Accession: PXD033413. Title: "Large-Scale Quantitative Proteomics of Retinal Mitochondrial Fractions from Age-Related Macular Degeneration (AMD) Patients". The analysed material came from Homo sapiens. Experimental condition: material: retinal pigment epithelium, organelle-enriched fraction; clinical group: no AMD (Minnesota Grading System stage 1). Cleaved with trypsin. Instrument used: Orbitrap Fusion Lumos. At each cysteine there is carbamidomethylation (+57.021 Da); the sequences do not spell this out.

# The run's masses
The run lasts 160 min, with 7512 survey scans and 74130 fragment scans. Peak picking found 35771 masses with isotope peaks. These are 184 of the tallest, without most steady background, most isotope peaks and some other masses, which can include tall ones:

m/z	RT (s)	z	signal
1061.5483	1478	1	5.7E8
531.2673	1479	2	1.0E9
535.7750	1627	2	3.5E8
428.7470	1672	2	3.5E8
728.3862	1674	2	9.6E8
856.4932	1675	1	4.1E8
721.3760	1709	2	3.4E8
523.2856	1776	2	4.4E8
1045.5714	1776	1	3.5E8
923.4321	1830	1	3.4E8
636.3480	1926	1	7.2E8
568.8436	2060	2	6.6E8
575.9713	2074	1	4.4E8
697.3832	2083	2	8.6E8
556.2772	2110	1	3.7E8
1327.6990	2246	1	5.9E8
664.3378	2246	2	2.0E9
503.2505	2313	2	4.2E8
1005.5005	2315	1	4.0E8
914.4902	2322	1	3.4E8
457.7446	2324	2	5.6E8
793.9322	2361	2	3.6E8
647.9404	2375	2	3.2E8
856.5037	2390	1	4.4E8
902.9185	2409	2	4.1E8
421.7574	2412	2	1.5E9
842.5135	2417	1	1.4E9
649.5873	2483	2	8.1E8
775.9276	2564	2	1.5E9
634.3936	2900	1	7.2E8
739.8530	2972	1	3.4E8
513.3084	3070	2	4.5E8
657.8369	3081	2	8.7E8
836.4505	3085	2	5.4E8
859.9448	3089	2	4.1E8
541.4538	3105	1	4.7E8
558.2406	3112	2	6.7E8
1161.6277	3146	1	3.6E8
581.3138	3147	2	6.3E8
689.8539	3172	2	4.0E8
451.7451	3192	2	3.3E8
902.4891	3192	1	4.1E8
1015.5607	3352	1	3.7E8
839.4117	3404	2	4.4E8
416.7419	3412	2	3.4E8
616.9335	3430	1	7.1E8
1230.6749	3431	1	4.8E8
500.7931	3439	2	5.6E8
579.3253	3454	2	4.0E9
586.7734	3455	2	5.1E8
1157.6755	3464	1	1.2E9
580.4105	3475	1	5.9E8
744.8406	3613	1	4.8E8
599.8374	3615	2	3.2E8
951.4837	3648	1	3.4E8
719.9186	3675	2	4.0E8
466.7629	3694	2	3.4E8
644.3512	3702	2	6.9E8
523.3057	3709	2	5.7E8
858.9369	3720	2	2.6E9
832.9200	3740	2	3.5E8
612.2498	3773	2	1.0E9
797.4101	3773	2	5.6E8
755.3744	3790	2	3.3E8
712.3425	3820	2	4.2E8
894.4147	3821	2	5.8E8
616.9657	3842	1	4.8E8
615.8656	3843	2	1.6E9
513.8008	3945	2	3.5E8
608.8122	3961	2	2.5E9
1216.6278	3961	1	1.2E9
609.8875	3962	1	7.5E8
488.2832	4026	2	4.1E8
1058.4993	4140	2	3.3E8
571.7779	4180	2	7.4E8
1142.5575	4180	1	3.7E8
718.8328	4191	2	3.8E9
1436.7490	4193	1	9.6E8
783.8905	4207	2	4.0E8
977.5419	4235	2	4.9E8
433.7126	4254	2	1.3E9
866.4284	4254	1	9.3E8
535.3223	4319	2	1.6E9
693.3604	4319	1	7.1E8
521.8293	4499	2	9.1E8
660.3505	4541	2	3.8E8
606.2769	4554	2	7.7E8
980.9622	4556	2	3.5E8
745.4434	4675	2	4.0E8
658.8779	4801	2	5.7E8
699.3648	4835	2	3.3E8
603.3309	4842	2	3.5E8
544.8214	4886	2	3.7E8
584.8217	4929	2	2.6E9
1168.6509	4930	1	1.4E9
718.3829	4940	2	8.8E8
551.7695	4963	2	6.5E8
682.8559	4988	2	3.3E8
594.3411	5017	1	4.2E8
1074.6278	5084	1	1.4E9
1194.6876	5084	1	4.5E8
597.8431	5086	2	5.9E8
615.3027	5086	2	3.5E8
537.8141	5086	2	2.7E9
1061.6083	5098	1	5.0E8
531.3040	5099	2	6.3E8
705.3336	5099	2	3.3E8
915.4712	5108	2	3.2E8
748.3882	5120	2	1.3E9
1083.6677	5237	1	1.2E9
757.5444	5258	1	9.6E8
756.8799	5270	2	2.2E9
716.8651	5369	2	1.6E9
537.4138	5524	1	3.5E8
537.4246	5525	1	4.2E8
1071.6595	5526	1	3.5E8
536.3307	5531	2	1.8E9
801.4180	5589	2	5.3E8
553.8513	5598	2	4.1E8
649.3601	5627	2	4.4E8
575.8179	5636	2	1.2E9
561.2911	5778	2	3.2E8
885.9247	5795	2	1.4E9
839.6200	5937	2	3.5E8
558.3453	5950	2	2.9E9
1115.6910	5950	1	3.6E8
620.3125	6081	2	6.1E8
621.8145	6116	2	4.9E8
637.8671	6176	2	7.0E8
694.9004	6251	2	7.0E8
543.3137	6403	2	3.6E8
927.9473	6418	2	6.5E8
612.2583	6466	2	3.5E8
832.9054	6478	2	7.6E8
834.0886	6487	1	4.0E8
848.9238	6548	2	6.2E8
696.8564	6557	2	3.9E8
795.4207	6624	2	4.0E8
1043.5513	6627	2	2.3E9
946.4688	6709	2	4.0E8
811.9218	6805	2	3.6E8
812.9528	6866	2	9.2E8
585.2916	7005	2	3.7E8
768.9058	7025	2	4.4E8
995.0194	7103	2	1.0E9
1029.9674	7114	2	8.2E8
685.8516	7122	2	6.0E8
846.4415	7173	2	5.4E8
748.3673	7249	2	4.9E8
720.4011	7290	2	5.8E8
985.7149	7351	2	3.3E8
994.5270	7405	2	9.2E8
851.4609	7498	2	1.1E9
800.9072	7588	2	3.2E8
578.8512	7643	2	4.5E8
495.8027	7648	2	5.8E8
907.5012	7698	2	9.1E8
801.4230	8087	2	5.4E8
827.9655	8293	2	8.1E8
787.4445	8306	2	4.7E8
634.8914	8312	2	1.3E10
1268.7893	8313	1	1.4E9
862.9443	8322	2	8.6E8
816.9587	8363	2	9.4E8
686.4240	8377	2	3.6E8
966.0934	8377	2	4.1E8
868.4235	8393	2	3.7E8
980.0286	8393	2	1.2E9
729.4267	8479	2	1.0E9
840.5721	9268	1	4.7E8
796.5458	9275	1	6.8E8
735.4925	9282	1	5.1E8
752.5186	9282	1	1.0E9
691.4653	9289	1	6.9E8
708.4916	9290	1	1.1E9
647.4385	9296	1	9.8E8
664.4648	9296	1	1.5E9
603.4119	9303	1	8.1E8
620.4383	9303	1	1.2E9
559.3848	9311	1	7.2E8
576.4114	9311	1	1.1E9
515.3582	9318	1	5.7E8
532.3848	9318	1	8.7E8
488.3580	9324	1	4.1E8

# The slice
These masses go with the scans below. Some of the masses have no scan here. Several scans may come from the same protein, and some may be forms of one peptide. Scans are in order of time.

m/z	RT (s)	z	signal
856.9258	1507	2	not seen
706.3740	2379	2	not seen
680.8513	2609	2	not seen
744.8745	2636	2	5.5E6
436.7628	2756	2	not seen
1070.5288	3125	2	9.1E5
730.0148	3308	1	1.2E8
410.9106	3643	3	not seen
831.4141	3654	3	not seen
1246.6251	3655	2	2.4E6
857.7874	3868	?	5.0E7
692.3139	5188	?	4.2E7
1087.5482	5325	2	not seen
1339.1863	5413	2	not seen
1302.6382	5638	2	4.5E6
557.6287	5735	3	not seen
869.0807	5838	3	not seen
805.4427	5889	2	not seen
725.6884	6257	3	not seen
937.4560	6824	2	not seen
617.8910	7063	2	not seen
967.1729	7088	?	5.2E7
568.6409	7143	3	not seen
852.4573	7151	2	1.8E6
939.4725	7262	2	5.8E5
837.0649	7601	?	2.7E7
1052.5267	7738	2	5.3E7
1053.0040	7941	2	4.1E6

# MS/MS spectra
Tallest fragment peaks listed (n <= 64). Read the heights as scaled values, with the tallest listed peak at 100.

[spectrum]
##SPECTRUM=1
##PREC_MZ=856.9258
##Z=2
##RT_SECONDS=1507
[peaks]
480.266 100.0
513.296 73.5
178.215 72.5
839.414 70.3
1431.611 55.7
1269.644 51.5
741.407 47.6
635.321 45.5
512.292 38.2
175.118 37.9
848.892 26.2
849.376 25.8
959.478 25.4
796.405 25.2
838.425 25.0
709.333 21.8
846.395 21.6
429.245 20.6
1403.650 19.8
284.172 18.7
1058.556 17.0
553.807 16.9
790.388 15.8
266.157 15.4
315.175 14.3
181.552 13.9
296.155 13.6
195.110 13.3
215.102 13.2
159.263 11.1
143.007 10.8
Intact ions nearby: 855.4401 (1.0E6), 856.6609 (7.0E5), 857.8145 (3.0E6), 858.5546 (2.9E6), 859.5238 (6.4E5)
Peak labels:
175.118  y1+
480.266  y4+
709.333  y6+
846.395  y7+
959.478  y8+
1058.556  y9+
1269.644  y11+
635.321  y11++
215.102  b2+
First choice: VDTQPNVLHNDPHAR
Reliability: secure
Also possible: none found

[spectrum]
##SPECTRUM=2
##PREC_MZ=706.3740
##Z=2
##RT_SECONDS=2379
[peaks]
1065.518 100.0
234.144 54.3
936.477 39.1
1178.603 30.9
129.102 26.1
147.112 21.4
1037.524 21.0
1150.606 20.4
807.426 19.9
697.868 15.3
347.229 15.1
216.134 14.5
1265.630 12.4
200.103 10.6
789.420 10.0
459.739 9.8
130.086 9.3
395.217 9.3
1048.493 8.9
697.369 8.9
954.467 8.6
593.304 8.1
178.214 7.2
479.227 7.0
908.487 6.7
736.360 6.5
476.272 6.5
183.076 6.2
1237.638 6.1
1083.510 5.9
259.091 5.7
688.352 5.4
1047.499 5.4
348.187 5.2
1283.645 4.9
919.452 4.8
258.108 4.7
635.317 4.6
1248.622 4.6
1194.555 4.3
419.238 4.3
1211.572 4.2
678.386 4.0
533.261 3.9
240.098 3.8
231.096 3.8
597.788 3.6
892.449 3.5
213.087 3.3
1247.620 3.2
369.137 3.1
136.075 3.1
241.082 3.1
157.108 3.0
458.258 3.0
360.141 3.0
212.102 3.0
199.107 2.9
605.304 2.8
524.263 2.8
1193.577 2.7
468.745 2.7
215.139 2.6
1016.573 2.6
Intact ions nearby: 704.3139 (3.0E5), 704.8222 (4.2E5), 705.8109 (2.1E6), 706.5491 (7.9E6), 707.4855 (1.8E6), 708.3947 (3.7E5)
Peak labels:
147.112  y1+
234.144  y2+
347.229  y3+
476.272  y4+
605.304  y5+
419.238  b3+
593.304  b5+
807.426  b7+
936.477  b8+
468.745  b8++
1065.518  b9+
533.261  b9++
1178.603  b10+
1265.630  b11+
129.102  y1-H2O+
130.086  y1-NH3+
216.134  y2-H2O+
458.258  y4-H2O+
688.352  y6-H2O+
1237.638  y11-H2O+
789.420  b7-H2O+
395.217  b7-H2O++
919.452  b8-NH3+
459.739  b8-H2O++
1047.499  b9-H2O+
1048.493  b9-NH3+
524.263  b9-H2O++
1247.620  b11-H2O+
1248.622  b11-NH3+
908.487  a8+
1037.524  a9+
1150.606  a10+
697.369  p-H2O++
697.868  p-NH3++
213.087  int. TE-H2O
215.139  int. LT
231.096  int. TE
241.082  int. EE-H2O
259.091  int. EE
360.141  int. TEE
136.075  immonium Y
First choice: RYVSSLTEEISK
Reliability: secure
Also possible: none found
Likely also present: AQQEFATGVMSNK (2+, m/z 705.84): b2+ 200.103, y3+ 348.187, y4+ 479.227, y6+ 635.317, y7+ 736.360, y9+ 954.467, y10+ 1083.510, y11+ 1211.572

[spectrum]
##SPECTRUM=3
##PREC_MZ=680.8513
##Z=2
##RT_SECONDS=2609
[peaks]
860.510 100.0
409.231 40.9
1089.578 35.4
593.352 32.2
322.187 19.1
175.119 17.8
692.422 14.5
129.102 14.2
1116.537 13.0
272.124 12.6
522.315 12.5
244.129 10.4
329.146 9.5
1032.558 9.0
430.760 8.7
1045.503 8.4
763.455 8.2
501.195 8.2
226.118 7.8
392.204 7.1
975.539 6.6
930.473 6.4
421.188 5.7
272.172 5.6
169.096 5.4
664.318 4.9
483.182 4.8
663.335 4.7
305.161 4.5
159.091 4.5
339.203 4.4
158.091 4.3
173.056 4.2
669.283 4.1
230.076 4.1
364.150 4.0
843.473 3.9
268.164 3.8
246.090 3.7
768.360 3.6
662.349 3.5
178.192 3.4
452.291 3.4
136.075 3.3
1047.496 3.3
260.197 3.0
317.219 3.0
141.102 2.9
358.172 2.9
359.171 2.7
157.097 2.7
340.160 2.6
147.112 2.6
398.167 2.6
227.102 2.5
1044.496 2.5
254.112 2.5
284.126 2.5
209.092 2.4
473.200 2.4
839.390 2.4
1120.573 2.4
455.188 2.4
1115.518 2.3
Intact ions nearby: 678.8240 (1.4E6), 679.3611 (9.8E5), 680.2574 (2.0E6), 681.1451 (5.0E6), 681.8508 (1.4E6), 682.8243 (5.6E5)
Peak labels:
175.119  y1+
409.231  y3+
522.315  y4+
593.352  y5+
692.422  y6+
763.455  y7+
860.510  y8+
430.760  y8++
975.539  y9+
1032.558  y10+
1089.578  y11+
173.056  b2+
272.124  b3+
329.146  b4+
501.195  b6+
669.283  b8+
768.360  b9+
839.390  b10+
158.091  y1-NH3+
392.204  y3-NH3+
254.112  b3-H2O+
483.182  b6-H2O+
244.129  a3+
473.200  a6+
129.102  int. GV-CO
141.102  int. PA-CO
157.097  int. GV
169.096  int. PA
230.076  int. GGD
268.164  int. PAV
284.126  int. DPA
339.203  int. PAVA
First choice: DGVGGDPAVALPHR
Reliability: secure
Also possible: none found

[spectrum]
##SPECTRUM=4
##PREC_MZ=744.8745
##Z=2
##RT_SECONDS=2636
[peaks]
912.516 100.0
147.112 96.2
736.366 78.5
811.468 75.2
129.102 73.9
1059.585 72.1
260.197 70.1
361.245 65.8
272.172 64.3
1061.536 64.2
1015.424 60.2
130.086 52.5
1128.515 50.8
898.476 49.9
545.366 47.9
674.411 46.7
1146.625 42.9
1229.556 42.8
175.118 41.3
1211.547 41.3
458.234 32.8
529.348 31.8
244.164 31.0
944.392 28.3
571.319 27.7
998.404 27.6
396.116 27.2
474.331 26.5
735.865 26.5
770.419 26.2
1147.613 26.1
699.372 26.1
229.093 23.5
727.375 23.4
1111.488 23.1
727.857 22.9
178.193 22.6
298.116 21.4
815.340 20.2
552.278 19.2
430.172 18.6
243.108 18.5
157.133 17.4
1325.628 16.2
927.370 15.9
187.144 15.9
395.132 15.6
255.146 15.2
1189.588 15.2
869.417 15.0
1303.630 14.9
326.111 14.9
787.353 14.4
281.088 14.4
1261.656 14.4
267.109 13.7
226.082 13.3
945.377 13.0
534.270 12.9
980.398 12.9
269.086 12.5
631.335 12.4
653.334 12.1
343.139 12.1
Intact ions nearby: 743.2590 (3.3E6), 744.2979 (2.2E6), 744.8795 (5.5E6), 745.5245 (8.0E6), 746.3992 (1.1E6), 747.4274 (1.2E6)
Peak labels:
147.112  y1+
260.197  y2+
361.245  y3+
474.331  y4+
545.366  y5+
674.411  y6+
811.468  y7+
912.516  y8+
1059.585  y9+
1146.625  y10+
229.093  b3+
343.139  b4+
430.172  b5+
815.340  b8+
944.392  b9+
1015.424  b10+
1128.515  b11+
1229.556  b12+
129.102  y1-H2O+
130.086  y1-NH3+
326.111  b4-NH3+
927.370  b9-NH3+
998.404  b10-NH3+
1111.488  b11-NH3+
1211.547  b12-H2O+
1325.628  b13-NH3+
787.353  a8+
735.865  p-H2O++
736.366  p-NH3++
267.109  int. HE
First choice: GGNNSFTHEALTLK
Reliability: secure
Also possible: none found

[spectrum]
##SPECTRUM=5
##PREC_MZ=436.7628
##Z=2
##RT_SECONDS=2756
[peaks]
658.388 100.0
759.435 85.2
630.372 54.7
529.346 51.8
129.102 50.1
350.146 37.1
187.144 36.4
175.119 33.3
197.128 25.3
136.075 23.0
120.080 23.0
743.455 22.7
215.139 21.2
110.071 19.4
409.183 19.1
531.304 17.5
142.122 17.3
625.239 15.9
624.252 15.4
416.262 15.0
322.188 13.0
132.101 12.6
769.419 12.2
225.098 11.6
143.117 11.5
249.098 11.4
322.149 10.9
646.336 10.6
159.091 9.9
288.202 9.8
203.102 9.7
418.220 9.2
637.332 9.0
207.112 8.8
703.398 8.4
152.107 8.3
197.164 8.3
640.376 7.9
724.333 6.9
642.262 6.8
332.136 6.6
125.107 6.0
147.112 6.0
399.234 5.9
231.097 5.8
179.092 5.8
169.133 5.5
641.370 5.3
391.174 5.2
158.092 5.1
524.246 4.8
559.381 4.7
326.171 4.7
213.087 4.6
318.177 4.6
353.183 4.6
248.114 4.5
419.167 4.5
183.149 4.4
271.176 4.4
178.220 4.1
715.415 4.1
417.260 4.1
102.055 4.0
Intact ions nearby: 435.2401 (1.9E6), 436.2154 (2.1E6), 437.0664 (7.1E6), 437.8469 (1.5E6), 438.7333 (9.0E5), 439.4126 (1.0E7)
Peak labels:
175.119  y1+
288.202  y2+
416.262  y3+
529.346  y4+
658.388  y5+
759.435  y6+
215.139  b2+
158.092  y1-NH3+
271.176  y2-NH3+
399.234  y3-NH3+
640.376  y5-H2O+
197.128  b2-H2O+
326.171  b3-H2O+
187.144  a2+
203.102  int. TE-CO
213.087  int. TE-H2O
231.097  int. TE
102.055  immonium E
First choice: LTELQLR
Reliability: secure
Also possible: none found
Likely also present: KIVLWGR (2+, m/z 436.28): y3+ 418.220, y4+ 531.304, y5+ 630.372, y6+ 743.455

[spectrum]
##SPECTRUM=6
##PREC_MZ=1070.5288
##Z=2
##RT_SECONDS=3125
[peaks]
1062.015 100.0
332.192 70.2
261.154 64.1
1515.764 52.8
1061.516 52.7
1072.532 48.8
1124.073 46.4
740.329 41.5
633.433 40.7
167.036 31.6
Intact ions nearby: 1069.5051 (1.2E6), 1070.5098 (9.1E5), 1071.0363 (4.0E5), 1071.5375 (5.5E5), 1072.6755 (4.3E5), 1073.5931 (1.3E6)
Peak labels:
261.154  y2+
332.192  y3+
1515.764  y13+
740.329  b7+
1061.516  p-H2O++
1062.015  p-NH3++
First choice: EATSVHDLNDKLENEIANK
Reliability: uncertain
Also possible: none found

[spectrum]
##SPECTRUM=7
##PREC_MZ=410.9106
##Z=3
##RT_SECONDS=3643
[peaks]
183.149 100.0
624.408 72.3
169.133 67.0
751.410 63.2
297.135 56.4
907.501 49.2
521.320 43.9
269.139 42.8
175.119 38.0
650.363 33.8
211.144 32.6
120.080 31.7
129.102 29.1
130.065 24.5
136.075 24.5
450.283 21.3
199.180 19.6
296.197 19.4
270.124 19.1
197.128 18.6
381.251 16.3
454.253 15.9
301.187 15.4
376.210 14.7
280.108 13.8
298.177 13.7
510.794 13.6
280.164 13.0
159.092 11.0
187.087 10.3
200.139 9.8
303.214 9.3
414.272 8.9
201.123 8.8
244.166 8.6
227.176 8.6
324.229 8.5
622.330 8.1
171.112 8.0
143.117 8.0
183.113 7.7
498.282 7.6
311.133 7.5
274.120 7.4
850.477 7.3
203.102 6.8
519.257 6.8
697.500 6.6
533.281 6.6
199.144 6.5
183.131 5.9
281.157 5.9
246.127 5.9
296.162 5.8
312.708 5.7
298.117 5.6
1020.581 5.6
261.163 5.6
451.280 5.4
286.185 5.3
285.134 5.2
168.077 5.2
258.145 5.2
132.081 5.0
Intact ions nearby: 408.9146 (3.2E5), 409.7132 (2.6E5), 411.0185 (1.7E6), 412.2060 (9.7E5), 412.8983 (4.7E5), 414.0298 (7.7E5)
Peak labels:
175.119  y1+
303.214  y2+
450.283  y3+
521.320  y4+
261.163  y4++
650.363  y5+
751.410  y6+
376.210  y6++
850.477  y7+
907.501  y8+
454.253  y8++
1020.581  y9+
510.794  y9++
211.144  b2+
324.229  b3+
381.251  b4+
286.185  y2-NH3+
183.149  a2+
143.117  int. LG-CO
171.112  int. LG
183.113  int. VT-H2O
199.180  int. IL-CO
201.123  int. VT
227.176  int. IL
258.145  int. GVT
120.080  immonium F
First choice: PILGVTEAFKR
Reliability: secure
Also possible: none found

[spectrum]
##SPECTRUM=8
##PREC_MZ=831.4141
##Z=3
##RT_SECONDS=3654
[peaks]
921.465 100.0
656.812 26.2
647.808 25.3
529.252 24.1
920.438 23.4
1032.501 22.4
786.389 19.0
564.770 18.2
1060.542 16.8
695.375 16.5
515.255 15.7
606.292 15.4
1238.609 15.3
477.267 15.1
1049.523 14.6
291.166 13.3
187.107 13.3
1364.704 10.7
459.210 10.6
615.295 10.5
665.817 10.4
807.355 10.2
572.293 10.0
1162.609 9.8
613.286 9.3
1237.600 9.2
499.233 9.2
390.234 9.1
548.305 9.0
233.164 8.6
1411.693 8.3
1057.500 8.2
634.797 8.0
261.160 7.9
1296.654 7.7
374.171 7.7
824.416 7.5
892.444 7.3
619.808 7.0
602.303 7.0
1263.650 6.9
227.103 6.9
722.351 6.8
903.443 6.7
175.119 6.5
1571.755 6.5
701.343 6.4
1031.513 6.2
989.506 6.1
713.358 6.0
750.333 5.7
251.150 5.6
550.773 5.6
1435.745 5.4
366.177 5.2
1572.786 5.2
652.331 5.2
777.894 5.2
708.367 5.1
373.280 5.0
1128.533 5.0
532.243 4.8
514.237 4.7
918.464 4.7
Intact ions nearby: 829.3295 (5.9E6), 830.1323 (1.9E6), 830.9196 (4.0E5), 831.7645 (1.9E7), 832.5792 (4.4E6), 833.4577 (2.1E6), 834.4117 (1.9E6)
Peak labels:
291.166  y3+
390.234  y4+
477.267  y5+
548.305  y6+
695.375  y7+
824.416  y8+
921.465  y9+
1049.523  y10+
1162.609  y11+
1263.650  y12+
1364.704  y13+
1435.745  y14+
1572.786  y15+
499.233  b4+
750.333  b6+
807.355  b7+
920.438  b8+
1057.500  b9+
529.252  b9++
1128.533  b10+
564.770  b10++
615.295  b11++
665.817  b12++
786.389  b14++
1031.513  y10-H2O+
1032.501  y10-NH3+
777.894  y15-H2O++
606.292  b11-H2O++
656.812  b12-H2O++
713.358  b13-H2O++
187.107  a2+
892.444  a8+
227.103  int. PE
251.150  int. IH
374.171  int. PEF
532.243  int. PEFAS
First choice: DVFHNHGIHATTIQPEFASVGSK
Reliability: secure
Also possible: none found

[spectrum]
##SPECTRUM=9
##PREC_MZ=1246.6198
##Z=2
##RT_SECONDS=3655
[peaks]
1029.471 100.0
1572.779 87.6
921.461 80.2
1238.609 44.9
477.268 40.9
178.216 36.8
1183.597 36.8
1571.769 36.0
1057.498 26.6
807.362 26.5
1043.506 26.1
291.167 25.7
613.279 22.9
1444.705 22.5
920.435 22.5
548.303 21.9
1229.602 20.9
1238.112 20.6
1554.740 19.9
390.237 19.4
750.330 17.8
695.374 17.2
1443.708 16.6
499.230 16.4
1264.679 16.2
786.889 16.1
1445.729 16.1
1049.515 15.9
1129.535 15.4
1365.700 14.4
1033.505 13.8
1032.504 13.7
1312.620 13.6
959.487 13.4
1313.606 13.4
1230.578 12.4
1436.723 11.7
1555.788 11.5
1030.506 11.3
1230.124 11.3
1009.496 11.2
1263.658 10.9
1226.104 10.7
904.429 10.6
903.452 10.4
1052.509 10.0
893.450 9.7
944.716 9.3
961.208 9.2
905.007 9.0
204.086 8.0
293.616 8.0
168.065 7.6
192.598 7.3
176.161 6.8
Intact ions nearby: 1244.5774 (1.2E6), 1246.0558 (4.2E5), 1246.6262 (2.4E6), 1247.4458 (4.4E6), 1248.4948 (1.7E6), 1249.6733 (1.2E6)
The same neutral mass as scan 8, in a different charge state and at about the same time. Shared peaks include that scan's y4+, y5+, y6+, y7+, y9+, y10+, y12+ and y15+.
Peak labels:
291.167  y3+
390.237  y4+
477.268  y5+
548.303  y6+
695.374  y7+
921.461  y9+
1049.515  y10+
1263.658  y12+
1572.779  y15+
499.230  b4+
613.279  b5+
750.330  b6+
807.362  b7+
920.435  b8+
1057.498  b9+
1229.602  b11+
1443.708  b13+
1571.769  b14+
903.452  y9-H2O+
904.429  y9-NH3+
1032.504  y10-NH3+
1555.788  y15-NH3+
1312.620  b12-H2O+
1313.606  b12-NH3+
1554.740  b14-NH3+
1043.506  b19-NH3++
1238.112  p-NH3++
1033.505  y10-NH3+ M+1
1238.609  p-NH3++ M+1
1444.705  b13+ M+1
First choice: DVFHNHGIHATTIQPEFASVGSK
Reliability: secure
Also possible: none found

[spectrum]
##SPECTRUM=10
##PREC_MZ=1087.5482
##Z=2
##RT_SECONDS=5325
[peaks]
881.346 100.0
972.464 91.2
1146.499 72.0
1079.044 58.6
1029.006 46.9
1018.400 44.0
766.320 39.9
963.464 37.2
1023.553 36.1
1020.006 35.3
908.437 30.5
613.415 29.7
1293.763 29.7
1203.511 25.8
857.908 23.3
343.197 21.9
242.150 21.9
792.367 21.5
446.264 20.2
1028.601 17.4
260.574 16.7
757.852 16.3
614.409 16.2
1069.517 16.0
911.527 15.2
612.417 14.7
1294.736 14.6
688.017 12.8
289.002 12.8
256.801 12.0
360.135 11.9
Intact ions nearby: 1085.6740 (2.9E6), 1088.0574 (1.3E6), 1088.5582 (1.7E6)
Peak labels:
1028.601  y10+
1293.763  y12+
766.320  b6+
881.346  b7+
1018.400  b8+
1146.499  b9+
1203.511  b10+
757.852  b13++
857.908  b15++
908.437  b16++
972.464  b17++
1029.006  b18++
792.367  b14-H2O++
963.464  b17-H2O++
1020.006  b18-H2O++
1079.044  p-NH3++
242.150  int. QI
343.197  int. LTQ
First choice: TMDRFDDHKGPTISLTQIV
Reliability: secure
Also possible: none found

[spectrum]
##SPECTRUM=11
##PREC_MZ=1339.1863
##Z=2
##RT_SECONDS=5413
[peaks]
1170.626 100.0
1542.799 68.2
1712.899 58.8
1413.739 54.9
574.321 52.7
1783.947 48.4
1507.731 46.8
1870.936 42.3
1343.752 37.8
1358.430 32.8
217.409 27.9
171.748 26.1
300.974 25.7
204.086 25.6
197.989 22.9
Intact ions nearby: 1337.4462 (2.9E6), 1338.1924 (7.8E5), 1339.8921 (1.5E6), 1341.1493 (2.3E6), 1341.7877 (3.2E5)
Peak labels:
574.321  y5+
1170.626  y11+
1413.739  y14+
1542.799  y15+
1712.899  y17+
1783.947  y18+
1507.731  b15+
First choice: YKPEFAASAGIEATAPETGVIAQEVK
Reliability: uncertain
Also possible: none found

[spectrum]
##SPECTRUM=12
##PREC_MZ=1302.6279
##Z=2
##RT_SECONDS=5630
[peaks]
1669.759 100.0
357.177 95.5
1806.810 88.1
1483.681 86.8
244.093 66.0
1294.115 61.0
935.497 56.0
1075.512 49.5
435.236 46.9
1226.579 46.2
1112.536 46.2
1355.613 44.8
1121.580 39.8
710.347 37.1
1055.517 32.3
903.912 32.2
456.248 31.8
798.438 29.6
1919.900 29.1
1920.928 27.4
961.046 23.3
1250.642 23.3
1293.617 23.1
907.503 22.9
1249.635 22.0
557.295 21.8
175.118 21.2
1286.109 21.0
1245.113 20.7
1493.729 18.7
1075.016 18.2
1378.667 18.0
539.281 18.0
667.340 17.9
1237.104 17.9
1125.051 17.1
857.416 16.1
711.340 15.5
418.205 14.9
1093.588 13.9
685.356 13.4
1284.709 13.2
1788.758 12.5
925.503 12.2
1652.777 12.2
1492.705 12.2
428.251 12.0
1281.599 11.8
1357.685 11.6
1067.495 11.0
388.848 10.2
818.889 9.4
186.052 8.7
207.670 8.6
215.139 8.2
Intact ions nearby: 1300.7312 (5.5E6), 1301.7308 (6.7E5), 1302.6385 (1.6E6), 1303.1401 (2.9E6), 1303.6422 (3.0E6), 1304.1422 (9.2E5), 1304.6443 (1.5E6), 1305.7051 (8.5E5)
Peak labels:
175.118  y1+
435.236  y3+
710.347  y6+
857.416  y7+
1055.517  y9+
1112.536  y10+
1226.579  y11+
1355.613  y12+
1483.681  y13+
1669.759  y14+
1806.810  y15+
903.912  y15++
1919.900  y16+
1075.016  y18++
1245.113  y21++
244.093  b2+
357.177  b3+
456.248  b4+
557.295  b5+
685.356  b6+
798.438  b7+
935.497  b8+
1121.580  b9+
1249.635  b10+
1378.667  b11+
1492.705  b12+
418.205  y3-NH3+
539.281  b5-H2O+
667.340  b6-H2O+
428.251  a4+
907.503  a8+
1293.617  p-H2O++
1294.115  p-NH3++
1250.642  b10+ M+1
First choice: DQLVTQLHWQENGPTFSSTPYR
Reliability: secure
Also possible: none found

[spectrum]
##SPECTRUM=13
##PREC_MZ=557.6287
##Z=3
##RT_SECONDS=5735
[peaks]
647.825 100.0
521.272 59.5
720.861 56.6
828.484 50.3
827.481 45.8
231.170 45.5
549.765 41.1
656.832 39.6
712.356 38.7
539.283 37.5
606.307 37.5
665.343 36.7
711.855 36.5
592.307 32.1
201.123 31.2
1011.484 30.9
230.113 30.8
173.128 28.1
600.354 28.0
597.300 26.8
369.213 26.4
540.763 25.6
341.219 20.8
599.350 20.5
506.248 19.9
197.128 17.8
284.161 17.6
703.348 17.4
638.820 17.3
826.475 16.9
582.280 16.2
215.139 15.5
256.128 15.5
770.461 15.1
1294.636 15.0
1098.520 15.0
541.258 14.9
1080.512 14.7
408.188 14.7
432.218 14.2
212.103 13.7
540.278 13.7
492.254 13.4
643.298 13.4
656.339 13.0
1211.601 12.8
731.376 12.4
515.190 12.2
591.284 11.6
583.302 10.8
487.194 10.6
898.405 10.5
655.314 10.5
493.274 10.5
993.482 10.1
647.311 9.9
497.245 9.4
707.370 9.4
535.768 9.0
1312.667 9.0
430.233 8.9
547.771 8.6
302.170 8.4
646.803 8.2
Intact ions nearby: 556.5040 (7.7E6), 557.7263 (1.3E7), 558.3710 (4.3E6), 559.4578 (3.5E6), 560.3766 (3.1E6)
Relative to scan 10, the neutral mass is about 503.22 Da lighter. Shifted by that mass, divided by the ion's charge: scan 10's b8+ to 515.190 (b4+ here), b13++ to 506.248 (b9++ here), b15++ to 606.307 (b11++ here), b16++ to 656.832 (b12++ here), b17++ to 720.861 (b13++ here).
Peak labels:
231.170  y2+
515.190  b4+
898.405  b8+
1011.484  b9+
506.248  b9++
1098.520  b10+
549.765  b10++
1211.601  b11+
606.307  b11++
1312.667  b12+
656.832  b12++
720.861  b13++
341.219  y3-H2O+
993.482  b9-H2O+
497.245  b9-H2O++
1080.512  b10-H2O+
540.763  b10-H2O++
597.300  b11-H2O++
1294.636  b12-H2O+
647.825  b12-H2O++
711.855  b13-H2O++
487.194  a4+
173.128  int. IS-CO
197.128  int. TI-H2O
201.123  int. IS
212.103  int. TQ-H2O
215.139  int. TI
230.113  int. TQ
256.128  int. GPT
284.161  int. TIS-H2O
302.170  int. TIS
369.213  int. GPTI
430.233  int. SLTQ
712.356  b13-H2O++ M+1
First choice: FDDHKGPTISLTQIV
Reliability: secure
Also possible: none found

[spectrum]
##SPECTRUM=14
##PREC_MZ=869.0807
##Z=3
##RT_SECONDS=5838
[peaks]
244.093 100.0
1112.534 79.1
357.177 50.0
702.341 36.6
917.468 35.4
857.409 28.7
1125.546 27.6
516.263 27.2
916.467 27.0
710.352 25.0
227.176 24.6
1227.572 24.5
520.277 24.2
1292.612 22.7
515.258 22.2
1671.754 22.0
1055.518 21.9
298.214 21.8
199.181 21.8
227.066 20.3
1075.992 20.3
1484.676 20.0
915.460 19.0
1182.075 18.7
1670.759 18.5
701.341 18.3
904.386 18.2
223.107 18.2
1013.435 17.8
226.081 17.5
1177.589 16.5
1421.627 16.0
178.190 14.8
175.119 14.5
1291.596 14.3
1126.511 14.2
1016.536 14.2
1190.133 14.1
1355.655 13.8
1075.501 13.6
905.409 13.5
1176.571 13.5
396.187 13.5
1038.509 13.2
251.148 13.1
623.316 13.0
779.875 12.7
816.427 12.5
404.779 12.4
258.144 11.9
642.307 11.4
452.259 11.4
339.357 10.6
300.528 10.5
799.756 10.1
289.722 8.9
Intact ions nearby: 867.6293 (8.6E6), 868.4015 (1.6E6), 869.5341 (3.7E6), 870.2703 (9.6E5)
Against scan 12, this peptide measures about 0.98 Da heavier. Recurring here: that scan's b2+, b3+, y1+, y6+, y7+, y9+ and y10+. Moved by the same mass, divided by the ion's charge: that scan's y11+ to 1227.572, y13+ to 1484.676, y14+ to 1670.759, y18++ to 1075.501.
Peak labels:
175.119  y1+
623.316  y5+
710.352  y6+
857.409  y7+
1055.518  y9+
1112.534  y10+
1227.572  y11+
1484.676  y13+
1670.759  y14+
1075.501  y18++
244.093  b2+
357.177  b3+
1038.509  y9-NH3+
226.081  b2-H2O+
227.066  b2-NH3+
917.468  b8-H2O+
1125.546  b20-H2O++
1671.754  y14+ M+1
First choice: DQLVTQLHWQEN[Deamidated]GPTFSSTPYR
Reliability: secure
Also possible: none found

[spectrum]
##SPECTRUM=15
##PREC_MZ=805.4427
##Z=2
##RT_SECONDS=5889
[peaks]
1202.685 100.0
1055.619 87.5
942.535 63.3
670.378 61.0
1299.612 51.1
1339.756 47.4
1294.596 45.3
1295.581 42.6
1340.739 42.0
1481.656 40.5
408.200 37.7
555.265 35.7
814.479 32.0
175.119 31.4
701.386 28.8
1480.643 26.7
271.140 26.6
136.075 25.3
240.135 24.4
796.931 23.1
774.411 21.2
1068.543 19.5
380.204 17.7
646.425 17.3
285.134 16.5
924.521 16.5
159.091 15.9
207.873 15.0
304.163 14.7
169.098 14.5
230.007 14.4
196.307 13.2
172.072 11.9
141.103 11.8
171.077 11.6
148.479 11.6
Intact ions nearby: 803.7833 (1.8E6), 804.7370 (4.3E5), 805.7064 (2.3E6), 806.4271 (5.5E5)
Peak labels:
175.119  y1+
814.479  y7+
942.535  y8+
1055.619  y9+
1202.685  y10+
1339.756  y11+
670.378  y11++
172.072  b2+
271.140  b3+
408.200  b4+
555.265  b5+
924.521  y8-H2O+
380.204  a4+
796.931  p-NH3++
285.134  int. HF
First choice: NGVHFLQLELINGR
Reliability: secure
Also possible: none found

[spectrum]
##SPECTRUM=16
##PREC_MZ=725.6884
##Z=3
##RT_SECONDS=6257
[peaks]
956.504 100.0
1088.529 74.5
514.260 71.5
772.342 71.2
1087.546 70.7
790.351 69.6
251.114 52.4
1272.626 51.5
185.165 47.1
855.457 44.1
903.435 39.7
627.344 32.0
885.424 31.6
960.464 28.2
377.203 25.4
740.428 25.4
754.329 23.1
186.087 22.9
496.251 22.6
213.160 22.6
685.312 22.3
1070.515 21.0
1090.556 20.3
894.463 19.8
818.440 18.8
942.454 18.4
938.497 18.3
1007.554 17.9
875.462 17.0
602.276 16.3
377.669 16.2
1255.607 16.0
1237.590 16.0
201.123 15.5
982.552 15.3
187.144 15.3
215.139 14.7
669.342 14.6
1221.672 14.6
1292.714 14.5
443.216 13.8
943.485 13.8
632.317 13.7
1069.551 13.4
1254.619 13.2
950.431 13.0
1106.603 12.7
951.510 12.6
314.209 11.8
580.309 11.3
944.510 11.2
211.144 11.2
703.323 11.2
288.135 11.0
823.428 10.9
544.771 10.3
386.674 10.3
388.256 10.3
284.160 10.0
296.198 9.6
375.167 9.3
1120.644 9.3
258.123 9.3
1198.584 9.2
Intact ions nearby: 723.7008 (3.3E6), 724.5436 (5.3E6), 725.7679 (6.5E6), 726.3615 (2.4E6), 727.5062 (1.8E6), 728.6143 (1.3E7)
Peak labels:
377.203  y3+
514.260  y4+
627.344  y5+
740.428  y6+
855.457  y7+
956.504  y8+
1087.546  y9+
1272.626  y11+
251.114  b2+
602.276  b5+
703.323  b6+
790.351  b7+
903.435  b8+
960.464  b9+
1088.529  b10+
496.251  y4-H2O+
938.497  y8-H2O+
1198.584  y10-NH3+
1254.619  y11-H2O+
1255.607  y11-NH3+
685.312  b6-H2O+
772.342  b7-H2O+
386.674  b7-H2O++
885.424  b8-H2O+
443.216  b8-H2O++
942.454  b9-H2O+
1070.515  b10-H2O+
186.087  int. GQ
201.123  int. SI
First choice: HP[Oxidation]GFFTSIGQMTDLIHTEK
Reliability: probable
Also possible: none found

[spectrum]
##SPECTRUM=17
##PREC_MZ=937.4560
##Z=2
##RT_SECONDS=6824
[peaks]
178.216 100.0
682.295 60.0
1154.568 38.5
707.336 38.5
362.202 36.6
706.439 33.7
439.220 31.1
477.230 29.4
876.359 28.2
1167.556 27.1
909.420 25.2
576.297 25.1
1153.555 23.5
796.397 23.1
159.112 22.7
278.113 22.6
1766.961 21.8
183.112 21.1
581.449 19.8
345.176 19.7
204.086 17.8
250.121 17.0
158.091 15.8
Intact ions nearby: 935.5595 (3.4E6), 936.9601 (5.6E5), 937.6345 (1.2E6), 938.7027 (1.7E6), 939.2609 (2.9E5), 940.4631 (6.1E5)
Peak labels:
362.202  y3+
477.230  y4+
576.297  y5+
707.336  y6+
1153.555  y10+
345.176  b3+
1154.568  y10+ M+1
First choice: KTDFEVFDALMVDSQK via the M+1 peak
Reliability: probable
Also possible: none found

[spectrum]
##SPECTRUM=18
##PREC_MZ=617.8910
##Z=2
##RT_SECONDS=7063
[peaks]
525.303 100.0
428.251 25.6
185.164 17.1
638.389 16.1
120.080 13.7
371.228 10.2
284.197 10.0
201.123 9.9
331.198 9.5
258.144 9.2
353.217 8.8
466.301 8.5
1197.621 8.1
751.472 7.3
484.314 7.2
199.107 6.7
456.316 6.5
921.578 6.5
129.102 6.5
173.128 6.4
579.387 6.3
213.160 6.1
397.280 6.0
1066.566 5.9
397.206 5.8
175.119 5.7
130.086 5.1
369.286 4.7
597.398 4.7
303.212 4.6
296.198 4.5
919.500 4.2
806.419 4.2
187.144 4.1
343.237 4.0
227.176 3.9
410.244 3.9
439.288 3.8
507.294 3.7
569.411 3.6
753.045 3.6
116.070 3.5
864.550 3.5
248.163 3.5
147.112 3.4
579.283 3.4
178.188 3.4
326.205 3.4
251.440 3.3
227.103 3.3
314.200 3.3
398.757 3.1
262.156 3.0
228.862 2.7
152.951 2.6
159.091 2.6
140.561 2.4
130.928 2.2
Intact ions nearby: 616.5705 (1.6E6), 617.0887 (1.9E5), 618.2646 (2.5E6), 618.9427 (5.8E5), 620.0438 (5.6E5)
Peak labels:
175.119  y1+
525.303  y4+
638.389  y5+
751.472  y6+
864.550  y7+
258.144  b3+
371.228  b4+
484.314  b5+
597.398  b6+
507.294  y4-H2O+
353.217  b4-H2O+
466.301  b5-H2O+
579.387  b6-H2O+
343.237  a4+
456.316  a5+
185.164  int. VI-CO
213.160  int. VI
227.176  int. II
First choice: ASVIIIIRGHR
Reliability: secure
Also possible: none found

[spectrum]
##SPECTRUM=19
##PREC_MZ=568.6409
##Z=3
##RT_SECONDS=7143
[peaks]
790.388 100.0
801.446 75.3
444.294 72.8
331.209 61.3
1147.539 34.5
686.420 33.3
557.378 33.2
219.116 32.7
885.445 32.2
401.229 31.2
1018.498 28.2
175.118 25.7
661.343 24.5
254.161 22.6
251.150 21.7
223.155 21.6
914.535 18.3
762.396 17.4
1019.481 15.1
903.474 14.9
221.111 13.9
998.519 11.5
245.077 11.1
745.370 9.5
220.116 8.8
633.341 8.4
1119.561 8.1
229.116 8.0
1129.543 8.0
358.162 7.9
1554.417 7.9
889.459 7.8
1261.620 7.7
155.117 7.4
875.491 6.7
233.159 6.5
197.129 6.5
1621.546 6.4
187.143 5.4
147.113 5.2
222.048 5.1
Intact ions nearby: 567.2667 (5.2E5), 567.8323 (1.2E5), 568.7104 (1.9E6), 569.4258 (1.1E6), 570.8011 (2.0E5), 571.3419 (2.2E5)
Peak labels:
175.118  y1+
331.209  y3+
444.294  y4+
557.378  y5+
686.420  y6+
801.446  y7+
914.535  y8+
254.161  b2+
401.229  b3+
661.343  b5+
790.388  b6+
903.474  b7+
1018.498  b8+
1147.539  b9+
1129.543  b9-H2O+
762.396  a6+
229.116  int. ID
245.077  int. DE
358.162  int. EID
First choice: RPFPYEIDEILGVR
Reliability: secure
Also possible: none found

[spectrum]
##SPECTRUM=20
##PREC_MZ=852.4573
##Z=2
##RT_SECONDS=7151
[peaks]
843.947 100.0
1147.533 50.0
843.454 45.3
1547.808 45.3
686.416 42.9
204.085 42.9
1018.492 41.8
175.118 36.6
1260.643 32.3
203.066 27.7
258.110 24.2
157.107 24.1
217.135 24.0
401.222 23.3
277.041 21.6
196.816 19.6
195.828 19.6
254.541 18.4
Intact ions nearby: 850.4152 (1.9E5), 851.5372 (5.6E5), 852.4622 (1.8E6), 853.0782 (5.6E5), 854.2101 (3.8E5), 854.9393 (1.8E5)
The same neutral mass as scan 19, in a different charge state and at about the same time. Shared peaks include that scan's b3+, b8+, b9+, y1+ and y6+.
Peak labels:
175.118  y1+
686.416  y6+
1547.808  y13+
401.222  b3+
1018.492  b8+
1147.533  b9+
157.107  y1-H2O+
843.454  p-H2O++
843.947  p-NH3++
First choice: RPFPYEIDEILGVR
Reliability: probable
Also possible: none found

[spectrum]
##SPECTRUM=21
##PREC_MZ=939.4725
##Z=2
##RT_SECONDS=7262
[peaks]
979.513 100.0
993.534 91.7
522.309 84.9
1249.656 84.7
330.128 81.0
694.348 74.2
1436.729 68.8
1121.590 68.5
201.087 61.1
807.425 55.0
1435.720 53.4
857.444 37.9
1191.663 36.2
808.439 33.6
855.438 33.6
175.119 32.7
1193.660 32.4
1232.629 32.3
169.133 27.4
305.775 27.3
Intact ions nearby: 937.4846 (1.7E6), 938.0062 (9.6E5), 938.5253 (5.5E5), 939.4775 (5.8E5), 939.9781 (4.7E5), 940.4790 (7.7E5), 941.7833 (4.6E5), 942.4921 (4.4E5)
Peak labels:
175.119  y1+
522.309  y4+
694.348  y6+
807.425  y7+
993.534  y9+
1121.590  y10+
1249.656  y11+
1435.720  y12+
201.087  b2+
330.128  b3+
1232.629  y11-NH3+
1436.729  y12+ M+1
First choice: AEEIWQQSVIGDYLAR
Reliability: secure
Also possible: none found

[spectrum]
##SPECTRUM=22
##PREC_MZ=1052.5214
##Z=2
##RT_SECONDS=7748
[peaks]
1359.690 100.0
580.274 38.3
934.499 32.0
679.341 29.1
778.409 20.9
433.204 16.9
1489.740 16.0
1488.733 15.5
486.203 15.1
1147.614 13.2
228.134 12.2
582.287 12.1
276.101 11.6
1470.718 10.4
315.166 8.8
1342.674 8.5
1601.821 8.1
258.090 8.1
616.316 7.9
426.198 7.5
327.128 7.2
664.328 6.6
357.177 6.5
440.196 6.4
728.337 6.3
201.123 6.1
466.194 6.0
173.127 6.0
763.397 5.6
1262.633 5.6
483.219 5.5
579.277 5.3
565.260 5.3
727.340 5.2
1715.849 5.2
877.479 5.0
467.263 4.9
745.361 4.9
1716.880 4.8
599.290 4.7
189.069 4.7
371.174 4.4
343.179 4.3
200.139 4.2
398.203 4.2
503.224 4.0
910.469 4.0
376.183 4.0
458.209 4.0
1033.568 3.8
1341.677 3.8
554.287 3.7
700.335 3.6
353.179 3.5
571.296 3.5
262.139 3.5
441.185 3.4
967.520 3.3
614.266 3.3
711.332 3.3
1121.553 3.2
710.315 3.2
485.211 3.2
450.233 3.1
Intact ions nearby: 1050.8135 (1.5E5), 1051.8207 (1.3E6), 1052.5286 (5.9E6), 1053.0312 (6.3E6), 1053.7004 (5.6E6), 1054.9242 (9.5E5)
Peak labels:
262.139  y2+
376.183  y3+
433.204  y4+
580.274  y5+
679.341  y6+
778.409  y7+
877.479  y8+
934.499  y9+
1033.568  y10+
1147.614  y11+
1262.633  y12+
1359.690  y13+
1488.733  y14+
1601.821  y15+
1715.849  y16+
189.069  b2+
276.101  b3+
503.224  b5+
616.316  b6+
745.361  b7+
1341.677  y13-H2O+
1342.674  y13-NH3+
1470.718  y14-H2O+
258.090  b3-H2O+
371.174  b4-H2O+
485.211  b5-H2O+
486.203  b5-NH3+
599.290  b6-NH3+
727.340  b7-H2O+
728.337  b7-NH3+
173.127  int. SL-CO
200.139  int. LN-CO
201.123  int. SL
228.134  int. LN
315.166  int. SLN
327.128  int. PDN
357.177  int. NLE
426.198  int. PDNV
483.219  int. PDNVG
582.287  int. PDNVGV
1489.740  y14+ M+1
First choice: GMSLNLEPDNVGVVVFGNDK
Reliability: secure
Also possible: none found

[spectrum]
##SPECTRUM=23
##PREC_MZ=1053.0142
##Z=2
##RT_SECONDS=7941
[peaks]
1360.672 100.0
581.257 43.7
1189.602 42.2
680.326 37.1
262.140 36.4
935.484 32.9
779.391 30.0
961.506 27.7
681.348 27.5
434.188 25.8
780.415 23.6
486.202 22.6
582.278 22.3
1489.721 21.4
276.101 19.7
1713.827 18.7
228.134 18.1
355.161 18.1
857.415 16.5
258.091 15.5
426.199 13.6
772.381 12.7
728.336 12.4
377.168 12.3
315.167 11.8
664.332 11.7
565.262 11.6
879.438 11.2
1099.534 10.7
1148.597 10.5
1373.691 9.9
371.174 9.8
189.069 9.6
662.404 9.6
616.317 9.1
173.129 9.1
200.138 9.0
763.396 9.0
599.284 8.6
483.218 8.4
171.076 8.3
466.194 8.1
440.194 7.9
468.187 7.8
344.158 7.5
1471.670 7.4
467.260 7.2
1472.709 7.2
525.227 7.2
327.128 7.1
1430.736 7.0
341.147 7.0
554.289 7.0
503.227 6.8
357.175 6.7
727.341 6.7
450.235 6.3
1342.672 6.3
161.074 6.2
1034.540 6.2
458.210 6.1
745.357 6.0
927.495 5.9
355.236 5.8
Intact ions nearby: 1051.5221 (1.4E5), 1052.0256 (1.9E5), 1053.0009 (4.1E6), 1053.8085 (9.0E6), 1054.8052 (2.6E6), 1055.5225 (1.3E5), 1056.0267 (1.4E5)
Compared with scan 22, this peptide measures about 0.99 Da heavier. The peaks in common include scan 22's b2+, b3+, b5+, b6+, b7+ and y2+. Shifted by that mass: that scan's y3+ to 377.168, y4+ to 434.188, y5+ to 581.257, y6+ to 680.326, y7+ to 779.391.
Peak labels:
262.140  y2+
377.168  y3+
434.188  y4+
581.257  y5+
680.326  y6+
779.391  y7+
935.484  y9+
1148.597  y11+
1360.672  y13+
1489.721  y14+
189.069  b2+
276.101  b3+
503.227  b5+
616.317  b6+
745.357  b7+
1342.672  y13-H2O+
258.091  b3-H2O+
371.174  b4-H2O+
486.202  b5-NH3+
599.284  b6-NH3+
727.341  b7-H2O+
728.336  b7-NH3+
161.074  a2+
200.138  int. LN-CO
228.134  int. LN
315.167  int. SLN
327.128  int. PDN
355.236  int. VGVV
357.175  int. NLE
426.199  int. PDNV
483.218  int. PDNVG
First choice: GMSLNLEPDNVGVVVFGN[Deamidated]DK
Reliability: secure
Also possible: none found

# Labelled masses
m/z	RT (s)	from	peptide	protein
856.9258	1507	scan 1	VDTQPNVLHNDPHAR	C1GALT1
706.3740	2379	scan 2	RYVSSLTEEISK	LMAN1
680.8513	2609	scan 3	DGVGGDPAVALPHR	LMAN1
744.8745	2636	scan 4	GGNNSFTHEALTLK	SRPRA
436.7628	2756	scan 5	LTELQLR	TMED4 (or a close relative)
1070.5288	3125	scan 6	EATSVHDLNDKLENEIANK (uncertain)	PPFIA1, if the peptide is right
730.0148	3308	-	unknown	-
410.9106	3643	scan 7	PILGVTEAFKR	GOT2
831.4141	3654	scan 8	DVFHNHGIHATTIQPEFASVGSK	SLC30A1
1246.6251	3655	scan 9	DVFHNHGIHATTIQPEFASVGSK	SLC30A1
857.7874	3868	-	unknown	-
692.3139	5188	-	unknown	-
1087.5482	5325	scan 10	TMDRFDDHKGPTISLTQIV	ATP6AP1
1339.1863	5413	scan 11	YKPEFAASAGIEATAPETGVIAQEVK (uncertain)	MYRF, if the peptide is right
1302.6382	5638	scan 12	DQLVTQLHWQENGPTFSSTPYR	PREB
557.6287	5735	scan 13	FDDHKGPTISLTQIV	ATP6AP1
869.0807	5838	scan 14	DQLVTQLHWQEN[Deamidated]GPTFSSTPYR	PREB
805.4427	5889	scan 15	NGVHFLQLELINGR	PREB
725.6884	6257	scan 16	HP[Oxidation]GFFTSIGQMTDLIHTEK	P4HA1
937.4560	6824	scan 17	KTDFEVFDALMVDSQK via the M+1 peak	-
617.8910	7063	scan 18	ASVIIIIRGHR	UBR3
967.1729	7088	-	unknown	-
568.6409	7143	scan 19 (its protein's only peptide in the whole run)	RPFPYEIDEILGVR	ARMCX2 (rests on one peptide)
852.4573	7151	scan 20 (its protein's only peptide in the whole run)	RPFPYEIDEILGVR	ARMCX2 (rests on one peptide)
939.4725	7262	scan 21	AEEIWQQSVIGDYLAR	UBTF
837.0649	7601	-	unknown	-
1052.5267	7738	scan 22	GMSLNLEPDNVGVVVFGNDK	ATP5F1A
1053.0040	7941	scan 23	GMSLNLEPDNVGVVVFGN[Deamidated]DK	ATP5F1A

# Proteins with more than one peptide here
- Scans 2 and 3: 2 peptides of Protein ERGIC-53 (LMAN1, P49257). These scans cover residues 31-44 and 361-372 of its 510 residues.
- Scans 10 and 13: 2 peptides of V-type proton ATPase subunit S1 (ATP6AP1, Q15904). These scans cover residues 452-470 of its 470 residues.
- Scans 12, 14 and 15: 2 peptides of Guanine nucleotide-exchange factor SEC12 (PREB, Q9HCU5). These scans cover residues 43-56 and 225-246 of its 417 residues.